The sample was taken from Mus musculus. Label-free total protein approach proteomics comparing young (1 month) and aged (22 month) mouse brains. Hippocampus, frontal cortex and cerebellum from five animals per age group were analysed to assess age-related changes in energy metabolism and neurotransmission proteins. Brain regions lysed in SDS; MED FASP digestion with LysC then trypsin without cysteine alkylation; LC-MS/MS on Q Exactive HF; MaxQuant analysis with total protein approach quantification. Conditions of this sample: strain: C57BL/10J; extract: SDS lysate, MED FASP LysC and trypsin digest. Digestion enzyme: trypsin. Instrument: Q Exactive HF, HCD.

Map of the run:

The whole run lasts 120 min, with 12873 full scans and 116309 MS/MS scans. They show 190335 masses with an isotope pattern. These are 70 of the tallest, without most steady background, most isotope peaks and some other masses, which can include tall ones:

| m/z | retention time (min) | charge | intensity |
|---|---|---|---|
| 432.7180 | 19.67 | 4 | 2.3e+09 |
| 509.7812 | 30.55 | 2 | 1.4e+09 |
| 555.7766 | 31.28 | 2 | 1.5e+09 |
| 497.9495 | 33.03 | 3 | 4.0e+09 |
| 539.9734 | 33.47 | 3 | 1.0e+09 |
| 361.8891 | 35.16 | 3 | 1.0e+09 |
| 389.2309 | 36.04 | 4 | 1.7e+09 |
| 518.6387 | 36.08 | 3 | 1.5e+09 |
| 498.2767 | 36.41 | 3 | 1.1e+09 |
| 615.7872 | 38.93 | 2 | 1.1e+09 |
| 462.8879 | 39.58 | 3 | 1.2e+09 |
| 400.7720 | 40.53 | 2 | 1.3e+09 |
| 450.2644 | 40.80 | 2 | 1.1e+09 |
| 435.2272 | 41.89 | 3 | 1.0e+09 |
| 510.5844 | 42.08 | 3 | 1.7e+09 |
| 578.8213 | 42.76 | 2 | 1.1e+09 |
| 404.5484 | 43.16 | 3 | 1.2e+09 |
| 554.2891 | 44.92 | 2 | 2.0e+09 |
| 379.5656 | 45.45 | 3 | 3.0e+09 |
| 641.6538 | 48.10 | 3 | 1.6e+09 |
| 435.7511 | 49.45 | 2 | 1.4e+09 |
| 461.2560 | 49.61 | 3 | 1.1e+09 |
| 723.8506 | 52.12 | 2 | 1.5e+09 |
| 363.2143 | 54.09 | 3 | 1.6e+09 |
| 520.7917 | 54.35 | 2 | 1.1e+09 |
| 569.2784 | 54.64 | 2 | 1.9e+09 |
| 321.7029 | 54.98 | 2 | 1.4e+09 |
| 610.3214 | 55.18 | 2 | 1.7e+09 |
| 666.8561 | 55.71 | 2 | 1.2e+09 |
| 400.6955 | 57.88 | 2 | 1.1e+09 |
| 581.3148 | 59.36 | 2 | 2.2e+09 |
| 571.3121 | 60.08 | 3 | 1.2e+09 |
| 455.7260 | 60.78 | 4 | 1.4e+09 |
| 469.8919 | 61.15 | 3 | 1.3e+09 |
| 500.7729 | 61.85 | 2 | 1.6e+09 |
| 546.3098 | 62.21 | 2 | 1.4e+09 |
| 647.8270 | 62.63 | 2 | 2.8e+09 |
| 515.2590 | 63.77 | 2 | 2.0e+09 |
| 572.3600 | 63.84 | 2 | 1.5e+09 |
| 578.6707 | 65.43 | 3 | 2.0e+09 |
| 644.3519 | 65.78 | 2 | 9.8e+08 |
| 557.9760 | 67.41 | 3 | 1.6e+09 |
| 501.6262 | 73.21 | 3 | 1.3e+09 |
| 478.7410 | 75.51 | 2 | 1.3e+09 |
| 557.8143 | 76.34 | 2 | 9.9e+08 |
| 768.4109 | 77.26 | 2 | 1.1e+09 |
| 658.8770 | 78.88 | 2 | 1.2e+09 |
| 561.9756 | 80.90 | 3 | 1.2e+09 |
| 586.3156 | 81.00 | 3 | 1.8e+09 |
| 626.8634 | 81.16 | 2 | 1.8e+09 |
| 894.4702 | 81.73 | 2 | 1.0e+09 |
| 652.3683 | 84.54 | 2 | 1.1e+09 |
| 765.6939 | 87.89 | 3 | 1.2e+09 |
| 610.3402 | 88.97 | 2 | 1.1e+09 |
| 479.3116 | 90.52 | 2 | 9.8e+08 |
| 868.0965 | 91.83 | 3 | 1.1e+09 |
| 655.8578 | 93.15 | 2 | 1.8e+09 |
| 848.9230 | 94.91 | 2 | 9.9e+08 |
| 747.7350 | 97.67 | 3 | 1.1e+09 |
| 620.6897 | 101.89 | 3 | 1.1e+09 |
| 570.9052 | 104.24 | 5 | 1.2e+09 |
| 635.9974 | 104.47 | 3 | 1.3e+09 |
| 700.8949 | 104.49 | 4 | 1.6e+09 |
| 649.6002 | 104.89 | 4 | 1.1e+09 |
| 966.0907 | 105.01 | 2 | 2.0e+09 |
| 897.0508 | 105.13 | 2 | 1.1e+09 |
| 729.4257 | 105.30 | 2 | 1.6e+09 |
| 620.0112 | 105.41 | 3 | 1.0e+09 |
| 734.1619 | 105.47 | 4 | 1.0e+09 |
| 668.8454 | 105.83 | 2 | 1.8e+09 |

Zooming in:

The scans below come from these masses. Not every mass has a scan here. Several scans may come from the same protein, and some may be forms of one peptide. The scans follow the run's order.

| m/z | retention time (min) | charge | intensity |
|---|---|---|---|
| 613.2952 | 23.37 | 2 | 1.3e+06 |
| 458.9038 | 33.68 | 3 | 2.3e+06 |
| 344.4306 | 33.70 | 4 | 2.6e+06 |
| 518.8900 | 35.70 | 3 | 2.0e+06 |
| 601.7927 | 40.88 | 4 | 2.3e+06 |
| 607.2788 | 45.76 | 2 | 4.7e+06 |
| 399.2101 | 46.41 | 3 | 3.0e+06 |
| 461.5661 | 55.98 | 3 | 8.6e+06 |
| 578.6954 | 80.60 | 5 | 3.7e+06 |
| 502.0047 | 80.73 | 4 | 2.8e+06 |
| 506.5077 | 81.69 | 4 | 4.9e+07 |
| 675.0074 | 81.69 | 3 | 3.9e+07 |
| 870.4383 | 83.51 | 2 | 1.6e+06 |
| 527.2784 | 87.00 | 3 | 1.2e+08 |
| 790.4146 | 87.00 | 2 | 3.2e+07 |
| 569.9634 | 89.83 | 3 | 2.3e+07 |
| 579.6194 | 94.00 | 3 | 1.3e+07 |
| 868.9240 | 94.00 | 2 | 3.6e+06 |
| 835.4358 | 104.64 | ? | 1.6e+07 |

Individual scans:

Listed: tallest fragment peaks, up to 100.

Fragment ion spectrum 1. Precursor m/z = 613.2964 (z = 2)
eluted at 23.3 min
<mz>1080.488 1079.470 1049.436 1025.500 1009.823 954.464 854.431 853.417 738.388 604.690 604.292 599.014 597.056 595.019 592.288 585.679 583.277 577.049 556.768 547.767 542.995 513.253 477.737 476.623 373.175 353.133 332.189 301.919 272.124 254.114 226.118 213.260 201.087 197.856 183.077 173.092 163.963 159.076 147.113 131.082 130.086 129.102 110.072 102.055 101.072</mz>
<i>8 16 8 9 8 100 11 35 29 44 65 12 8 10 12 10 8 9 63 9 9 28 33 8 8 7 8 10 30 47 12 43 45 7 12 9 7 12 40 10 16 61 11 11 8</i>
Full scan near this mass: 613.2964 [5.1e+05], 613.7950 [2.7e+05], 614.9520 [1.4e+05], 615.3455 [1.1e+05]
Peptide matches:
* [+42.0106]-ASATDSRYGQK (confident)
Source protein: Ras-related protein Rab-3A (Rab3a, P63011)
Fragment annotation: 147.113 is y1 | 332.189 is y3 | 738.388 is y6 | 853.417 is y7 | 954.464 is y8 | 477.737 is y8^2+ | 1025.500 is y9 | 513.253 is y9^2+ | 556.768 is y10^2+ | 201.087 is b2 | 272.124 is b3 | 373.175 is b4 | 1079.470 is b10 | 129.102 is y1-H2O | 130.086 is y1-NH3 | 547.767 is y10-H2O^2+ | 183.077 is b2-H2O | 254.114 is b3-H2O | 173.092 is a2 | 604.292 is precursor-H2O^2+ | 131.082 is internal-SA-CO | 159.076 is internal-SA | 101.072 is Q immonium

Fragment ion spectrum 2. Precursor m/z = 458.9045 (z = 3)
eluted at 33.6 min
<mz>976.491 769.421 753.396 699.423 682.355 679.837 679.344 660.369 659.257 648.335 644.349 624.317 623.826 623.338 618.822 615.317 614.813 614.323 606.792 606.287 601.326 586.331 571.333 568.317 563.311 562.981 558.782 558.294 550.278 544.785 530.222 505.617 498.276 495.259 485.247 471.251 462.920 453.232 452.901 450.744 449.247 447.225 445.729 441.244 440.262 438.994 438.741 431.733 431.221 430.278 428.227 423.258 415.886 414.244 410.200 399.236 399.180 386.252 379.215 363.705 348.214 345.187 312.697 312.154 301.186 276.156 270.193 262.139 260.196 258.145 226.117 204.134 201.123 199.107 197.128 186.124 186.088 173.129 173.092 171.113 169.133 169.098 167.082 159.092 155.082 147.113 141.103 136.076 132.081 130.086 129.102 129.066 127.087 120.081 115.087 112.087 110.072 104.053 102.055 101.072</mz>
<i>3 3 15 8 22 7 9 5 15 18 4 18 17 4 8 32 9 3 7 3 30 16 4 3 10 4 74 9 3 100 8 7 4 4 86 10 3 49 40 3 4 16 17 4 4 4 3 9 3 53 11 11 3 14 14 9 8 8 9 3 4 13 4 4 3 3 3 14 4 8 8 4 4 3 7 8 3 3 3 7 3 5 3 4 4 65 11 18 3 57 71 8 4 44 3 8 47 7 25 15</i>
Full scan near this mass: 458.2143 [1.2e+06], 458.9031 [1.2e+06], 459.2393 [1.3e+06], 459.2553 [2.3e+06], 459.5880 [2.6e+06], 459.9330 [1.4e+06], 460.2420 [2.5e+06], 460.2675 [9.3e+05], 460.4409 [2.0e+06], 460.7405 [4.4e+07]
Peptide matches:
* QMRMELERPGK (confident)
Source protein: Fibrinogen alpha chain (Fga, E9PV24)
Fragment annotation: 147.113 is y1 | 204.134 is y2 | 301.186 is y3 | 586.331 is y5 | 699.423 is y6 | 558.294 is y9^2+ | 623.826 is y10^2+ | 129.102 is y1-H2O | 130.086 is y1-NH3 | 186.124 is y2-H2O | 440.262 is y4-NH3 | 568.317 is y5-H2O | 471.251 is y8-H2O^2+ | 614.813 is y10-H2O^2+ | 615.317 is y10-NH3^2+ | 399.180 is b3-NH3 | 530.222 is b4-NH3 | 659.257 is b5-NH3 | 606.287 is b10-NH3^2+ | 101.072 is a1 | 452.901 is precursor-H2O^3+ | 453.232 is precursor-NH3^3+ | 399.236 is internal-LER | 102.055 is E immonium | 104.053 is M immonium | 112.087 is R-NH3 immonium

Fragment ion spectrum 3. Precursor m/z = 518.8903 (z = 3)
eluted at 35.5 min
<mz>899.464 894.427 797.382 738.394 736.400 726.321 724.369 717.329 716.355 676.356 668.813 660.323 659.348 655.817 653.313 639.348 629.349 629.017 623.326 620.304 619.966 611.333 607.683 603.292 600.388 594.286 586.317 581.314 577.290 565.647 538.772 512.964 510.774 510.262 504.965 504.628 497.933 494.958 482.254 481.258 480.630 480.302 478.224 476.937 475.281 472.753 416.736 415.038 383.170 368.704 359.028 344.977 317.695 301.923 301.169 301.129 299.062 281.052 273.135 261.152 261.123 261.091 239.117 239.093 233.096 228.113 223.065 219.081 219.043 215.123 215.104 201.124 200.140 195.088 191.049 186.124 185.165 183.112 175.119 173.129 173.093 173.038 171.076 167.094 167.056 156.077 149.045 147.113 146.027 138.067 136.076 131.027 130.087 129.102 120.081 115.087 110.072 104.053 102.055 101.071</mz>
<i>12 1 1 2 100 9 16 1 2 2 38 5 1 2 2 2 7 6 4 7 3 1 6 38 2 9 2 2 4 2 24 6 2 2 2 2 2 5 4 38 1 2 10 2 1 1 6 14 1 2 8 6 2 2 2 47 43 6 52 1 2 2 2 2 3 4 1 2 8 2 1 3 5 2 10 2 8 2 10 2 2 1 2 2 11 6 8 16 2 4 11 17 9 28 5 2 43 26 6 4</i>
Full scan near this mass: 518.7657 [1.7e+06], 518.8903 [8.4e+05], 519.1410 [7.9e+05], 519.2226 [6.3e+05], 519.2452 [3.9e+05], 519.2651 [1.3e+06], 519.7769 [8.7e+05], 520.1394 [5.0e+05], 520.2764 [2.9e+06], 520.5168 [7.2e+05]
Peptide matches:
* CDMEDERVVSSER (confident)
Source protein: Ras-related protein Rab-3A (Rab3a, P63011)
Fragment annotation: 175.119 is y1 | 478.224 is y4 | 577.290 is y5 | 676.356 is y6 | 416.736 is y7^2+ | 481.258 is y8^2+ | 538.772 is y9^2+ | 603.292 is y10^2+ | 668.813 is y11^2+ | 726.321 is y12^2+ | 219.043 is b2 | 594.286 is y10-H2O^2+ | 717.329 is y12-H2O^2+ | 191.049 is a2 | 102.055 is E immonium | 104.053 is M immonium

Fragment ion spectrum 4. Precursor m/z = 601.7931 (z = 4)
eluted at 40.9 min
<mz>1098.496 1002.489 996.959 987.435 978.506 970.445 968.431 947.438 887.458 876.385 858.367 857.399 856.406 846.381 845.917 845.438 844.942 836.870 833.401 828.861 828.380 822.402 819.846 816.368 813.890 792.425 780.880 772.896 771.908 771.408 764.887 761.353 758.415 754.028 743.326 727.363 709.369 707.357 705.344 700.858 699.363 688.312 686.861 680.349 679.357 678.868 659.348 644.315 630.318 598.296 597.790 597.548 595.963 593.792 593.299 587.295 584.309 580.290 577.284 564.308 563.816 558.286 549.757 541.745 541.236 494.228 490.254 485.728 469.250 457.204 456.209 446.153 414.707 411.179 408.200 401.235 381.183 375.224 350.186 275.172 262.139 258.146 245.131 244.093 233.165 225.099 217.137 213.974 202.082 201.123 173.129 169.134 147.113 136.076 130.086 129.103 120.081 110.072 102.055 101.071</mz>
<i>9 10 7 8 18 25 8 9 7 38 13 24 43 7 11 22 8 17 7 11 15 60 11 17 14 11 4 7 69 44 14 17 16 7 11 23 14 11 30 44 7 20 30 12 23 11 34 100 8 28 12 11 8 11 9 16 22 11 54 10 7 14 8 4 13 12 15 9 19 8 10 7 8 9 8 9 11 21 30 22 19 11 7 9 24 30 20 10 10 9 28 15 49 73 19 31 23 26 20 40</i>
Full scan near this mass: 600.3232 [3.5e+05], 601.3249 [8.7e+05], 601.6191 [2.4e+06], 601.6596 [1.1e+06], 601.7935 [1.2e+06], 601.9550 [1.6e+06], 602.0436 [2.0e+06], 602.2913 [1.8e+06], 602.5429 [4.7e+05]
Peptide matches:
* GSCSRAVNREINLQDYEGHQK (confident)
Source protein: Fibrinogen alpha chain (Fga, E9PV24)
Fragment annotation: 147.113 is y1 | 275.172 is y2 | 469.250 is y4 | 598.296 is y5 | 761.353 is y6 | 381.183 is y6^2+ | 876.385 is y7 | 754.028 is y19^3+ | 587.295 is b11^2+ | 644.315 is b12^2+ | 700.858 is b13^2+ | 764.887 is b14^2+ | 822.402 is b15^2+ | 996.959 is b18^2+ | 129.103 is y1-H2O | 130.086 is y1-NH3 | 258.146 is y2-NH3 | 580.290 is y5-H2O | 858.367 is y7-H2O | 813.890 is b15-NH3^2+ | 101.071 is Q immonium | 102.055 is E immonium | 110.072 is H immonium | 136.076 is Y immonium
Probable co-eluting peptide: IMRYYENQQSDLDK/3 at m/z 601.62, with 245.131 is b2 | 262.139 is y2 | 375.224 is y3 | 401.235 is b3 | 490.254 is y4 | 577.284 is y5 | 705.344 is y6 | 727.363 is b5 | 833.401 is y7 | 856.406 is b6 | 947.438 is y8 | 970.445 is b7

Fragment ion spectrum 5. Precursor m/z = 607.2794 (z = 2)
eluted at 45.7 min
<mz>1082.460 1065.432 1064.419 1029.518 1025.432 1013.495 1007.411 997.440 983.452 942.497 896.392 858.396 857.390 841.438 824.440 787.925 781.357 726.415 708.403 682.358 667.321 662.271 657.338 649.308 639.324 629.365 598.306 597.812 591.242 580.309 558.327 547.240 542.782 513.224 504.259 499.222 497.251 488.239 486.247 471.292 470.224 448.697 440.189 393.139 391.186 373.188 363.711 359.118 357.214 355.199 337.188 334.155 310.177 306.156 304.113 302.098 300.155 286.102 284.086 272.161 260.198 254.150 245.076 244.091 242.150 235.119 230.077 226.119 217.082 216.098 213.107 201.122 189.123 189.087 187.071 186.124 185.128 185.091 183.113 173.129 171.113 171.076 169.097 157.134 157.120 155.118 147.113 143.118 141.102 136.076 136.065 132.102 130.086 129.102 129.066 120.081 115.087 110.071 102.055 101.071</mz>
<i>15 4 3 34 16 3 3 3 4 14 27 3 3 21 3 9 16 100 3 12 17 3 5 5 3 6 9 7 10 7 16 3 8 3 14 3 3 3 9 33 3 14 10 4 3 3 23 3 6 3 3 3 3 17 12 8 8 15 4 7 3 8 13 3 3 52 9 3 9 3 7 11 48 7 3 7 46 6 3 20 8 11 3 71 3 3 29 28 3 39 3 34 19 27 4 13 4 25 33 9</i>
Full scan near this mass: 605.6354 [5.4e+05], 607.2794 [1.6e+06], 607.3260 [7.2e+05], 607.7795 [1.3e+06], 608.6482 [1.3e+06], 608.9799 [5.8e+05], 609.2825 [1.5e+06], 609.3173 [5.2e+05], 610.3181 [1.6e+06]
Peptide matches:
* PHAPTYNDEGL (confident)
Source protein: Ubiquinol-cytochrome c reductase complex assembly factor 1 (Uqcc1, Q9CWU6)
Fragment annotation: 132.102 is y1 | 189.123 is y2 | 547.240 is y5 | 235.119 is b2 | 306.156 is b3 | 504.259 is b5 | 667.321 is b6 | 781.357 is b7 | 391.186 is b7^2+ | 896.392 is b8 | 448.697 is b8^2+ | 1025.432 is b9 | 513.224 is b9^2+ | 1082.460 is b10 | 171.113 is y2-H2O | 300.155 is y3-H2O | 486.247 is b5-H2O | 649.308 is b6-H2O | 440.189 is b8-NH3^2+ | 1007.411 is b9-H2O | 1065.432 is b10-NH3 | 639.324 is a6 | 997.440 is a9 | 284.086 is internal-DEG-H2O | 302.098 is internal-DEG | 359.118 is internal-NDE | 393.139 is internal-YND | 591.242 is internal-PTYND | 102.055 is E immonium | 110.071 is H immonium | 136.076 is Y immonium

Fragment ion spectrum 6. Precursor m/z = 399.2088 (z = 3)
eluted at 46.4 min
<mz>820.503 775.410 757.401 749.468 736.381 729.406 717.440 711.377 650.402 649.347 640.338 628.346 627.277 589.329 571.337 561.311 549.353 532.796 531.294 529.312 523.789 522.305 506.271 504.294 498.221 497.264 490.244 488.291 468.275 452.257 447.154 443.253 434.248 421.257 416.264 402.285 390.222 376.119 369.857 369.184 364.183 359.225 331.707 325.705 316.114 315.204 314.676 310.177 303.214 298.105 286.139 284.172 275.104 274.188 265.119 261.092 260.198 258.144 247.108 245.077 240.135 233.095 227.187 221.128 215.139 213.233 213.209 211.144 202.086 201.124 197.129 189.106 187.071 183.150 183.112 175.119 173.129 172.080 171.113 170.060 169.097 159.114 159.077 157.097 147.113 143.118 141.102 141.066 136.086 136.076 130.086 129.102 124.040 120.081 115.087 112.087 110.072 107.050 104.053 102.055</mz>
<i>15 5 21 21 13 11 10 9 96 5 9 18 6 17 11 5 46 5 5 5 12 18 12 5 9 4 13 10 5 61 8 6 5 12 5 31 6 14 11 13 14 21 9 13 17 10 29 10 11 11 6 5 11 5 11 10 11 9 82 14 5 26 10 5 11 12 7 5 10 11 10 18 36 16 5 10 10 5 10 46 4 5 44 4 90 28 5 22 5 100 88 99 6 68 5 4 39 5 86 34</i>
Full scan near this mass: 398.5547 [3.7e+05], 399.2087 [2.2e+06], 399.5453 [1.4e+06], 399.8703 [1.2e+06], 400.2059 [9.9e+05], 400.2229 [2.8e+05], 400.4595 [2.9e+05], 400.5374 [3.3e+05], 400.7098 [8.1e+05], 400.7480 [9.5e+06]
Peptide matches:
* MEDAVTFVRK (confident)
Source protein: FAST kinase domain-containing protein 2, mitochondrial (Fastkd2, Q922E6)
Fragment annotation: 147.113 is y1 | 303.214 is y2 | 402.285 is y3 | 549.353 is y4 | 650.402 is y5 | 325.705 is y5^2+ | 749.468 is y6 | 820.503 is y7 | 468.275 is y8^2+ | 532.796 is y9^2+ | 261.092 is b2 | 376.119 is b3 | 447.154 is b4 | 129.102 is y1-H2O | 130.086 is y1-NH3 | 523.789 is y9-H2O^2+ | 233.095 is a2 | 286.139 is internal-DAV | 298.105 is internal-EDA-H2O | 316.114 is internal-EDA | 504.294 is internal-TFVR | 102.055 is E immonium | 104.053 is M immonium | 112.087 is R-NH3 immonium | 120.081 is F immonium

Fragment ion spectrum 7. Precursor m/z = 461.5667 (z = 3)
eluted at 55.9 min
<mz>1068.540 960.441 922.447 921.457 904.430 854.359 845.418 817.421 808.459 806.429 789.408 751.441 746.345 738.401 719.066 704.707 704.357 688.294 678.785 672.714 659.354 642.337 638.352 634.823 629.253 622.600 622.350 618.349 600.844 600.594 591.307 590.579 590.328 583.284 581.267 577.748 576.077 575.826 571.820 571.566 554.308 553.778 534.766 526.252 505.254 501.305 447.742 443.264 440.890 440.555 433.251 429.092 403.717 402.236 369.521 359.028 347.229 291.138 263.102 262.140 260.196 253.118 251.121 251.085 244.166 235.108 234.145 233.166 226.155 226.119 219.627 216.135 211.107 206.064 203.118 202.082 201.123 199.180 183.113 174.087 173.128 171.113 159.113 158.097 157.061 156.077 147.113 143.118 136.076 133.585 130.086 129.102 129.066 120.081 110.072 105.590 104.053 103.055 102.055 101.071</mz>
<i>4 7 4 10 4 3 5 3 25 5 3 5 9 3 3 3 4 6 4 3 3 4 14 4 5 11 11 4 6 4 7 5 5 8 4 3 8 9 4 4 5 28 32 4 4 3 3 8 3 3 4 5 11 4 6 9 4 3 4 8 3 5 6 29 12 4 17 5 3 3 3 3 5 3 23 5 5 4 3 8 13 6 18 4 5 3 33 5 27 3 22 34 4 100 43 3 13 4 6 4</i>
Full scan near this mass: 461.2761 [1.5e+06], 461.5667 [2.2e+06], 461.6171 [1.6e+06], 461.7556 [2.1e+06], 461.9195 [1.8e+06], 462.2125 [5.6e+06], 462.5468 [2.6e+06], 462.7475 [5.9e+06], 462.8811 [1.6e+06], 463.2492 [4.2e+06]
Peptide matches:
* NSLFDFQRNNK (confident)
Source protein: Fibrinogen alpha chain (Fga, E9PV24)
Fragment annotation: 147.113 is y1 | 659.354 is y5 | 806.429 is y6 | 403.717 is y6^2+ | 921.457 is y7 | 534.766 is y8^2+ | 591.307 is y9^2+ | 634.823 is y10^2+ | 202.082 is b2 | 129.102 is y1-H2O | 130.086 is y1-NH3 | 642.337 is y5-NH3 | 789.408 is y6-NH3 | 904.430 is y7-NH3 | 526.252 is y8-NH3^2+ | 174.087 is a2 | 101.071 is Q immonium | 120.081 is F immonium

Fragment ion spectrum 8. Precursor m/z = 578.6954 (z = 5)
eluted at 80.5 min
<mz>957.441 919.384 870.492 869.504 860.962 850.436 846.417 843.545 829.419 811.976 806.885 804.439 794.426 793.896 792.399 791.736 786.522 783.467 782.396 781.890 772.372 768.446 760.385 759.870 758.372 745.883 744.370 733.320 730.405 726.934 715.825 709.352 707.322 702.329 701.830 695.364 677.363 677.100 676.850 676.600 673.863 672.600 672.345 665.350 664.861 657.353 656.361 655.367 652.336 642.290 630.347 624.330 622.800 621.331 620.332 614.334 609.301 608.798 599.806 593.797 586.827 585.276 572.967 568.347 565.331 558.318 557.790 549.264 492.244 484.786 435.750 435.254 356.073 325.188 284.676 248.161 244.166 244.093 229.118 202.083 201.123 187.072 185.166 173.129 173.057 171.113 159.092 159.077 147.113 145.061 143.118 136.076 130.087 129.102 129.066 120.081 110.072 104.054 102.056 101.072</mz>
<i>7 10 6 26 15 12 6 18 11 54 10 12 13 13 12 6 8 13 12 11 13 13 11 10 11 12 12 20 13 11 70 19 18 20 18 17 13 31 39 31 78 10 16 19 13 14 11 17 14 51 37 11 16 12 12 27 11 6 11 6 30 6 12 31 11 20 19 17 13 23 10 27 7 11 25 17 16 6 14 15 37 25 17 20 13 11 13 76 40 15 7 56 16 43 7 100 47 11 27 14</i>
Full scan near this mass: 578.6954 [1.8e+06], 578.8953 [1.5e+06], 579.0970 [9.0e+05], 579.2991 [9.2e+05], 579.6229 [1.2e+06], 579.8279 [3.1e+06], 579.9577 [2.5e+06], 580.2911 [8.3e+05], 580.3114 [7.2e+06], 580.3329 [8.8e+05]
Peptide matches:
* DAYRSGGPDLHNFISSGFVTLGRGHTK (confident)
Source protein: Isoform 2 of Protein shisa-6 (Shisa6, Q3UH99-2)
Fragment annotation: 147.113 is y1 | 248.161 is y2 | 655.367 is y6 | 768.446 is y7 | 869.504 is y8 | 435.254 is y8^2+ | 484.786 is y9^2+ | 558.318 is y10^2+ | 586.827 is y11^2+ | 630.347 is y12^2+ | 673.863 is y13^2+ | 730.405 is y14^2+ | 860.962 is y16^2+ | 187.072 is b2 | 707.322 is b7 | 919.384 is b9 | 585.276 is b11^2+ | 642.290 is b12^2+ | 715.825 is b13^2+ | 772.372 is b14^2+ | 129.102 is y1-H2O | 130.087 is y1-NH3 | 621.331 is y12-H2O^2+ | 664.861 is y13-H2O^2+ | 665.350 is y13-NH3^2+ | 806.885 is b15-H2O^2+ | 159.077 is a2 | 143.118 is internal-LG-CO | 145.061 is internal-SG | 171.113 is internal-LG | 173.129 is internal-IS-CO | 201.123 is internal-IS | 202.083 is internal-SGG | 229.118 is internal-DL | 110.072 is H immonium | 120.081 is F immonium | 136.076 is Y immonium

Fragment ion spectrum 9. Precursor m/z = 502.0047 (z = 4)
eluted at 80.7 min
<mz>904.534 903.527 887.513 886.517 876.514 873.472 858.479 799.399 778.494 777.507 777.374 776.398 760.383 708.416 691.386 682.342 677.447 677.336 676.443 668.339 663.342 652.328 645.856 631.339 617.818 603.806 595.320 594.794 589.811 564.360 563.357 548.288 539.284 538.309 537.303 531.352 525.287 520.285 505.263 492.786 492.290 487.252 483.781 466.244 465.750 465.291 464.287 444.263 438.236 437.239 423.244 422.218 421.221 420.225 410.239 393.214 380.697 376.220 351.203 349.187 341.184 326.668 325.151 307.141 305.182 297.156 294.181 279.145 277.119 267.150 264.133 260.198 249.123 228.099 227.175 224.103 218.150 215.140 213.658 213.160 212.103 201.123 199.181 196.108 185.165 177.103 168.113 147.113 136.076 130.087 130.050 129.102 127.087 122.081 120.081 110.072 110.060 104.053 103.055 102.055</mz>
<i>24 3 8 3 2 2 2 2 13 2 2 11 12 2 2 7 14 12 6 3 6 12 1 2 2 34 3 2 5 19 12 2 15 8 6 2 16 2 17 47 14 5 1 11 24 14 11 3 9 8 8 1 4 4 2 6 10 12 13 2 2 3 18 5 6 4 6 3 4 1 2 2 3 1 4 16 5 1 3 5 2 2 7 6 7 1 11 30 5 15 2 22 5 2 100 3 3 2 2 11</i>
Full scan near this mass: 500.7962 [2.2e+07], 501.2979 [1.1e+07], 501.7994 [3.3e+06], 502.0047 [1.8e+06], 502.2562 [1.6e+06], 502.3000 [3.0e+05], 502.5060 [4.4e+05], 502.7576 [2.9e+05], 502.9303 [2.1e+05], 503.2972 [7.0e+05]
Peptide matches:
* GRQLAD[-18.0106]HLGFEFFEASAK (leaning)
Source protein: Ras-related protein Rab-3A (Rab3a, P63011), if the peptide is right
Fragment annotation: 147.113 is y1 | 218.150 is y2 | 305.182 is y3 | 376.220 is y4 | 505.263 is y5 | 652.328 is y6 | 326.668 is y6^2+ | 799.399 is y7 | 760.383 is b7 | 380.697 is b7^2+ | 873.472 is b8 | 437.239 is b8^2+ | 465.750 is b9^2+ | 539.284 is b10^2+ | 603.806 is b11^2+ | 677.336 is b12^2+ | 129.102 is y1-H2O | 130.087 is y1-NH3 | 201.123 is y2-NH3 | 487.252 is y5-H2O | 594.794 is b11-H2O^2+ | 668.339 is b12-H2O^2+ | 102.055 is E immonium | 110.072 is H immonium | 120.081 is F immonium

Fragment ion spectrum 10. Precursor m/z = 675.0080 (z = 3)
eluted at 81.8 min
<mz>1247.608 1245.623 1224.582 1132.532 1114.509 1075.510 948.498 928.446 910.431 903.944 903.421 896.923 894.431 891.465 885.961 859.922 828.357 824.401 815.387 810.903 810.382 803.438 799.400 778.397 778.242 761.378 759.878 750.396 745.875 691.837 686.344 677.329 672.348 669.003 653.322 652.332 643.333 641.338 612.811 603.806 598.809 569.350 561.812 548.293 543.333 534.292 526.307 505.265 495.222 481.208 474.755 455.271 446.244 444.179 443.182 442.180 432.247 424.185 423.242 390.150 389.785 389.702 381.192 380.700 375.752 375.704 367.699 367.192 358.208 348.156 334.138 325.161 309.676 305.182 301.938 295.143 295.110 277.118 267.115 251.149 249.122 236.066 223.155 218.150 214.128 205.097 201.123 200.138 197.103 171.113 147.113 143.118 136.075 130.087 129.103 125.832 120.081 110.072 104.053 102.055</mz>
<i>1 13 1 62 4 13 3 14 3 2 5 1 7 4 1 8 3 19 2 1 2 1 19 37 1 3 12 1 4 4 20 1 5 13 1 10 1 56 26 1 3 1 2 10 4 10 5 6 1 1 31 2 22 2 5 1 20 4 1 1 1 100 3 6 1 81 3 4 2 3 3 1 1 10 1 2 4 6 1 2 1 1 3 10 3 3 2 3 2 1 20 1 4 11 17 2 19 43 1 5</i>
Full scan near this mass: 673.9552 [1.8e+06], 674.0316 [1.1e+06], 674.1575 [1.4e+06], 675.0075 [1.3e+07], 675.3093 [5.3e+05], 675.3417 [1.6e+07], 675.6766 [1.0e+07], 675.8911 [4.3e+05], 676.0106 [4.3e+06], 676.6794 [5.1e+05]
Peptide matches:
* GRQLADHLGFEFFEASAK (confident)
Source protein: Ras-related protein Rab-3A (Rab3a, P63011)
Fragment annotation: 147.113 is y1 | 218.150 is y2 | 305.182 is y3 | 505.265 is y5 | 652.332 is y6 | 799.400 is y7 | 928.446 is y8 | 1075.510 is y9 | 1132.532 is y10 | 1245.623 is y11 | 691.837 is y12^2+ | 214.128 is b2 | 455.271 is b4 | 526.307 is b5 | 641.338 is b6 | 778.397 is b7 | 389.702 is b7^2+ | 446.244 is b8^2+ | 948.498 is b9 | 474.755 is b9^2+ | 548.293 is b10^2+ | 612.811 is b11^2+ | 686.344 is b12^2+ | 759.878 is b13^2+ | 824.401 is b14^2+ | 859.922 is b15^2+ | 129.103 is y1-H2O | 130.087 is y1-NH3 | 200.138 is y2-H2O | 201.123 is y2-NH3 | 358.208 is y4-H2O | 910.431 is y8-H2O | 197.103 is b2-NH3 | 325.161 is b3-NH3 | 380.700 is b7-H2O^2+ | 381.192 is b7-NH3^2+ | 603.806 is b11-H2O^2+ | 815.387 is b14-H2O^2+ | 894.431 is b16-H2O^2+ | 669.003 is precursor-H2O^3+ | 143.118 is internal-LG-CO | 171.113 is internal-LG | 205.097 is internal-GF | 223.155 is internal-HL-CO | 249.122 is internal-FE-CO | 251.149 is internal-HL | 277.118 is internal-FE | 295.143 is internal-FF | 334.138 is internal-GFE | 348.156 is internal-FEA | 424.185 is internal-FEF | 481.208 is internal-GFEF | 495.222 is internal-FFEA | 102.055 is E immonium | 110.072 is H immonium | 120.081 is F immonium

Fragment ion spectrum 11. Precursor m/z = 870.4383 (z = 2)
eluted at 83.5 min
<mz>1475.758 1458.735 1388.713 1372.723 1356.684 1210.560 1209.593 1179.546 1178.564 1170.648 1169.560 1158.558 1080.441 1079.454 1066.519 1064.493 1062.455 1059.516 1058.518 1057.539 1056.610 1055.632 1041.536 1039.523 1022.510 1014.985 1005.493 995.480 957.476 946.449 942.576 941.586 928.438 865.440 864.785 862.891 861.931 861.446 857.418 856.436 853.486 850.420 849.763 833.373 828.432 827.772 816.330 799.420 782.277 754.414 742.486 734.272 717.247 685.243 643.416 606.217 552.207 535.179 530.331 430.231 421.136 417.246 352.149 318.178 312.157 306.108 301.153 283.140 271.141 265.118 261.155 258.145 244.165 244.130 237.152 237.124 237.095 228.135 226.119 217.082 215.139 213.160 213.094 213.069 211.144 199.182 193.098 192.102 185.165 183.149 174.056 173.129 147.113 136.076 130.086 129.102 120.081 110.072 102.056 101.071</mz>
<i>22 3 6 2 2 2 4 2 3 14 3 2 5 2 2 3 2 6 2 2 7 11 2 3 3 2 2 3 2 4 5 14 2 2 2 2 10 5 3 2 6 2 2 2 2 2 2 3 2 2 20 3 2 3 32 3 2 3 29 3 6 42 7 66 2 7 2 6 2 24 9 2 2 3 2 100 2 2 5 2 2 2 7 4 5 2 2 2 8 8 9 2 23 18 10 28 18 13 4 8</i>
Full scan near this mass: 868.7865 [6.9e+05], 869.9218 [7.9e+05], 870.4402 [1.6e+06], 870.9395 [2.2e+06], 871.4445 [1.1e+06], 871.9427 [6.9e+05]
Peptide matches:
* TYSW[+31.9898]DNAQVLLVGNK (leaning)
* TYSW[+31.9898]DNAQVILVGNK (doubtful)
Source protein: Ras-related protein Rab-3A (Rab3a, P63011) (or a close relative)
Fragment annotation under the best match: 147.113 is y1 | 261.155 is y2 | 318.178 is y3 | 417.246 is y4 | 530.331 is y5 | 643.416 is y6 | 742.486 is y7 | 941.586 is y9 | 1055.632 is y10 | 1170.648 is y11 | 1388.713 is y12 | 1475.758 is y13 | 265.118 is b2 | 352.149 is b3 | 685.243 is b5 | 1210.560 is b10 | 129.102 is y1-H2O | 130.086 is y1-NH3 | 244.130 is y2-NH3 | 301.153 is y3-NH3 | 1458.735 is y13-NH3 | 552.207 is b4-H2O | 782.277 is b6-NH3 | 1079.454 is b9-H2O | 1080.441 is b9-NH3 | 237.124 is a2 | 861.931 is precursor-NH3^2+ | 185.165 is internal-VL-CO | 213.160 is internal-VL | 228.135 is internal-QV | 271.141 is internal-VGN | 306.108 is internal-SW[+31.9898] | 421.136 is internal-SW[+31.9898]D | 535.179 is internal-SW[+31.9898]DN | 101.071 is Q immonium | 136.076 is Y immonium

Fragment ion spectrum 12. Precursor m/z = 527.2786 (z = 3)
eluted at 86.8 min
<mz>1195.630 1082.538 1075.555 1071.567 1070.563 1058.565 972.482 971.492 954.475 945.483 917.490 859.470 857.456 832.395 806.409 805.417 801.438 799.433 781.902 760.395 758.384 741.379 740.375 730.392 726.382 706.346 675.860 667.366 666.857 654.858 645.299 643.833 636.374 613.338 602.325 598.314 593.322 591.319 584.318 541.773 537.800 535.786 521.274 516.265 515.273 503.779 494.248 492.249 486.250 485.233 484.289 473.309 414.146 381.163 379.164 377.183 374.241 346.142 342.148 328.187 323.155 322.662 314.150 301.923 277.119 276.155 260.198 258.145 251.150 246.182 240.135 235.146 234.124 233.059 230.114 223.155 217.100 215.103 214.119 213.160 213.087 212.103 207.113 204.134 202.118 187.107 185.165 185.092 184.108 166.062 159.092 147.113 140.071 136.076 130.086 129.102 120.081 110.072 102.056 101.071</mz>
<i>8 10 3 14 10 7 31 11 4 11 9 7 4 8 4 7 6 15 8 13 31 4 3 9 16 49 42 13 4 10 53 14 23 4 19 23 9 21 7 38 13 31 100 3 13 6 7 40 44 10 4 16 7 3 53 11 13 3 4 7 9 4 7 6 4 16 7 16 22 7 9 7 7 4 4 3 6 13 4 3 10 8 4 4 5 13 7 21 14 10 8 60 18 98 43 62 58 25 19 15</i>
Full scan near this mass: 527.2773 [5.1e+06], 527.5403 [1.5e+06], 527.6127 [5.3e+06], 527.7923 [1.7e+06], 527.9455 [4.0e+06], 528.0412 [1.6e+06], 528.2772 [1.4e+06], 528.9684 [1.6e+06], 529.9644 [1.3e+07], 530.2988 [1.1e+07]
Peptide matches:
* QTFERLVDVICEK (confident)
Source protein: Ras-related protein Rab-3A (Rab3a, P63011)
Fragment annotation: 147.113 is y1 | 276.155 is y2 | 379.164 is y3 | 492.249 is y4 | 591.319 is y5 | 706.346 is y6 | 805.417 is y7 | 537.800 is y9^2+ | 602.325 is y10^2+ | 675.860 is y11^2+ | 726.382 is y12^2+ | 230.114 is b2 | 377.183 is b3 | 129.102 is y1-H2O | 130.086 is y1-NH3 | 258.145 is y2-H2O | 593.322 is y10-H2O^2+ | 666.857 is y11-H2O^2+ | 212.103 is b2-H2O | 213.087 is b2-NH3 | 645.299 is b5-NH3 | 322.662 is b5-H2O^2+ | 323.155 is b5-NH3^2+ | 758.384 is b6-NH3 | 857.456 is b7-NH3 | 971.492 is b8-H2O | 972.482 is b8-NH3 | 486.250 is b8-H2O^2+ | 1070.563 is b9-H2O | 535.786 is b9-H2O^2+ | 643.833 is b11-H2O^2+ | 101.071 is a1 | 202.118 is a2 | 521.274 is precursor-H2O^3+ | 185.165 is internal-LV-CO | 187.107 is internal-VD-CO | 213.160 is internal-LV | 215.103 is internal-VD | 217.100 is internal-IC | 233.059 is internal-CE | 277.119 is internal-FE | 328.187 is internal-LVD | 346.142 is internal-ICE | 484.289 is internal-RLVD | 102.056 is E immonium | 120.081 is F immonium
Probable co-eluting peptide: IHGFSPTRDAILYYVNLK/4 at m/z 527.54, with 251.150 is b2 | 260.198 is y2 | 374.241 is y3 | 473.309 is y4 | 636.374 is y5 | 740.375 is b7 | 799.433 is y6 | 1082.538 is b10 | 1195.630 is b11

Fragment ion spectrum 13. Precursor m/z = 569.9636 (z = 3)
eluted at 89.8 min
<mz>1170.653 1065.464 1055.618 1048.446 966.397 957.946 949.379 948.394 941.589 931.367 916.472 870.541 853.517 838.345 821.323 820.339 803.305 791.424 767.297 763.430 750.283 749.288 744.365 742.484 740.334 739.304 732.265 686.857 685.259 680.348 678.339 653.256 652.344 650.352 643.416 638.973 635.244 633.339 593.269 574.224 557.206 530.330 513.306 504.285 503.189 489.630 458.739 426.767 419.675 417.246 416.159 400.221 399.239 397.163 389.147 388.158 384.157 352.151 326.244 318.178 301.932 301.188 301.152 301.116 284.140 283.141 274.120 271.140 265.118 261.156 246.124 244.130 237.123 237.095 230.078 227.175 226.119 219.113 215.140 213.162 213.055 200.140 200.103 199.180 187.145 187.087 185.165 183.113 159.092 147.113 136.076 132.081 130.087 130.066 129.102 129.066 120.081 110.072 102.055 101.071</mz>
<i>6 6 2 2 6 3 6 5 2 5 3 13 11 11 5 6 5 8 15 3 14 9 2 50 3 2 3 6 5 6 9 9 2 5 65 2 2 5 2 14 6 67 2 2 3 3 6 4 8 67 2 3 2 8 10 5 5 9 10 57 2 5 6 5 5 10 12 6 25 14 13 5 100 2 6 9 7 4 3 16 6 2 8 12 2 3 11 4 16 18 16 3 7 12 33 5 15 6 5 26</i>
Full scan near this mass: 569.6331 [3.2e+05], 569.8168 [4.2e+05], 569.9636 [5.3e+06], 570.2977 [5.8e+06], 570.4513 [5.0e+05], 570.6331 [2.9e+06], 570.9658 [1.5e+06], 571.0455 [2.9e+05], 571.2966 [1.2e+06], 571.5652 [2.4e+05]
Peptide matches:
* TYSWDNAQVLLVGNK (leaning)
* TYSWDNAQVILVGNK (doubtful)
Source protein: Ras-related protein Rab-3A (Rab3a, P63011) (or a close relative)
Fragment annotation under the best match: 147.113 is y1 | 261.156 is y2 | 318.178 is y3 | 417.246 is y4 | 530.330 is y5 | 643.416 is y6 | 742.484 is y7 | 870.541 is y8 | 1055.618 is y10 | 1170.653 is y11 | 265.118 is b2 | 352.151 is b3 | 653.256 is b5 | 767.297 is b6 | 838.345 is b7 | 966.397 is b8 | 1065.464 is b9 | 129.102 is y1-H2O | 130.087 is y1-NH3 | 244.130 is y2-NH3 | 301.152 is y3-NH3 | 400.221 is y4-NH3 | 513.306 is y5-NH3 | 853.517 is y8-NH3 | 635.244 is b5-H2O | 749.288 is b6-H2O | 948.394 is b8-H2O | 949.379 is b8-NH3 | 1048.446 is b9-NH3 | 237.123 is a2 | 739.304 is a6 | 185.165 is internal-VL-CO | 199.180 is internal-LL-CO | 200.103 is internal-AQ | 213.162 is internal-VL | 227.175 is internal-LL | 230.078 is internal-DN | 246.124 is internal-SW-CO | 271.140 is internal-VGN | 274.120 is internal-SW | 301.116 is internal-DNA | 326.244 is internal-VLL | 389.147 is internal-SWD | 416.159 is internal-WDN | 503.189 is internal-SWDN | 101.071 is Q immonium | 136.076 is Y immonium | 159.092 is W immonium

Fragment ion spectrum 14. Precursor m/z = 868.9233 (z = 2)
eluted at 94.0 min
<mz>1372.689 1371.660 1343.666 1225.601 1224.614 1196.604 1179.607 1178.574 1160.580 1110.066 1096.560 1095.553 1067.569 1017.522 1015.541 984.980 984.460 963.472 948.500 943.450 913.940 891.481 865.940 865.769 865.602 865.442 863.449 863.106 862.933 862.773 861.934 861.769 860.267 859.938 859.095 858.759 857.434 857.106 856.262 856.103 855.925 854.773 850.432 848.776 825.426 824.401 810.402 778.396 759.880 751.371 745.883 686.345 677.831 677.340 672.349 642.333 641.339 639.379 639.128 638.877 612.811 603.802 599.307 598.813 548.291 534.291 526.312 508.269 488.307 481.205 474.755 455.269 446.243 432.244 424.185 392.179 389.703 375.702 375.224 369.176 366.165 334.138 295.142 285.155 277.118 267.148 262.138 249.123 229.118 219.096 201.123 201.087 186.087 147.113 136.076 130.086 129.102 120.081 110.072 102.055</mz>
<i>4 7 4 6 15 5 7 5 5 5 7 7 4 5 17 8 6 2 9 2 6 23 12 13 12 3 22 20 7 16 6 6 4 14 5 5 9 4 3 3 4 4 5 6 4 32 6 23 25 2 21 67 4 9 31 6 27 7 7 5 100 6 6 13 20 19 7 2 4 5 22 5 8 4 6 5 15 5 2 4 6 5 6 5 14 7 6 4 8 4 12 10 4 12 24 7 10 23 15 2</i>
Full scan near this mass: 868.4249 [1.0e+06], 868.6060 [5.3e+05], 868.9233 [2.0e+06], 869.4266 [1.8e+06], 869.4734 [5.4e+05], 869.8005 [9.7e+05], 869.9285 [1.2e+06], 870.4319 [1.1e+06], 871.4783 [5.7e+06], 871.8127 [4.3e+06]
Relative to scan 10, this peptide measures about 286.17 Da lighter. Shared peaks include that scan's b8^2+, b9, b9^2+, b10^2+, b11^2+, b12^2+, b13^2+ and b14^2+. Moved by the same mass: that scan's y5 to 219.096 (y2 here), y6 to 366.165 (y3 here).
Peptide matches:
* GRQLADHLGFEFFEA (confident)
Source protein: Ras-related protein Rab-3A (Rab3a, P63011)
Fragment annotation: 219.096 is y2 | 366.165 is y3 | 455.269 is b4 | 526.312 is b5 | 641.339 is b6 | 778.396 is b7 | 389.703 is b7^2+ | 891.481 is b8 | 446.243 is b8^2+ | 948.500 is b9 | 474.755 is b9^2+ | 548.291 is b10^2+ | 1224.614 is b11 | 612.811 is b11^2+ | 686.345 is b12^2+ | 759.880 is b13^2+ | 824.401 is b14^2+ | 201.087 is y2-H2O | 603.802 is b11-H2O^2+ | 677.340 is b12-H2O^2+ | 677.831 is b12-NH3^2+ | 751.371 is b13-NH3^2+ | 249.123 is internal-FE-CO | 267.148 is internal-FF-CO | 277.118 is internal-FE | 295.142 is internal-FF | 334.138 is internal-GFE | 424.185 is internal-FEF | 481.205 is internal-GFEF | 102.055 is E immonium | 110.072 is H immonium | 120.081 is F immonium

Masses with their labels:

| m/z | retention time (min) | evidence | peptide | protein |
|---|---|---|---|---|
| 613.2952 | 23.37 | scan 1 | [+42.0106]-ASATDSRYGQK | Rab3a |
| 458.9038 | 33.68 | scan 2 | QMRMELERPGK | Fga |
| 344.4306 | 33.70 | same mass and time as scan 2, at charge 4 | QMRMELERPGK | Fga |
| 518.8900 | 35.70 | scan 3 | CDMEDERVVSSER | Rab3a |
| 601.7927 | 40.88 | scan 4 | GSCSRAVNREINLQDYEGHQK | Fga |
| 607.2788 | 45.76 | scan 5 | PHAPTYNDEGL | Uqcc1 |
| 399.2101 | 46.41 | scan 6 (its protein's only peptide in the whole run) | MEDAVTFVRK | Fastkd2 (rests on one peptide) |
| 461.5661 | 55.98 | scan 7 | NSLFDFQRNNK | Fga |
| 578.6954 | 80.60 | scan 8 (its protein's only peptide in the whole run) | DAYRSGGPDLHNFISSGFVTLGRGHTK | Shisa6 (rests on one peptide) |
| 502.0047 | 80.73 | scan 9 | GRQLAD[-18.0106]HLGFEFFEASAK (uncertain) | Rab3a, if the peptide is right |
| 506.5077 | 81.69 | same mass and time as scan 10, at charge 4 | GRQLADHLGFEFFEASAK | Rab3a |
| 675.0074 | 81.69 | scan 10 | GRQLADHLGFEFFEASAK | Rab3a |
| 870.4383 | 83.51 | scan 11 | TYSW[+31.9898]DNAQVLLVGNK (I or L uncertain) | Rab3a (or a close relative) |
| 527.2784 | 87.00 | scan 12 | QTFERLVDVICEK | Rab3a |
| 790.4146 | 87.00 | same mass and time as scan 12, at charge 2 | QTFERLVDVICEK | Rab3a |
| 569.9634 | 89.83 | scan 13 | TYSWDNAQVLLVGNK (I or L uncertain) | Rab3a (or a close relative) |
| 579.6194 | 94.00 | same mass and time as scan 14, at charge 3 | GRQLADHLGFEFFEA | Rab3a |
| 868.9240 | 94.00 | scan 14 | GRQLADHLGFEFFEA | Rab3a |
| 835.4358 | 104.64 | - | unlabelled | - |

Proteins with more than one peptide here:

- Scans 1, 3, 10, 11, 12, 13 and 14: 6 peptides of Ras-related protein Rab-3A (Rab3a, P63011). These scans cover residues 2-12, 122-167 and 174-186 of its 220 residues. 1 of the peptides could also come from a close relative. Scan 9 may belong here too.
- Scans 2, 4 and 7: 3 peptides of Fibrinogen alpha chain (Fga, E9PV24). These scans cover residues 91-101, 183-203 and 257-267 of its 789 residues.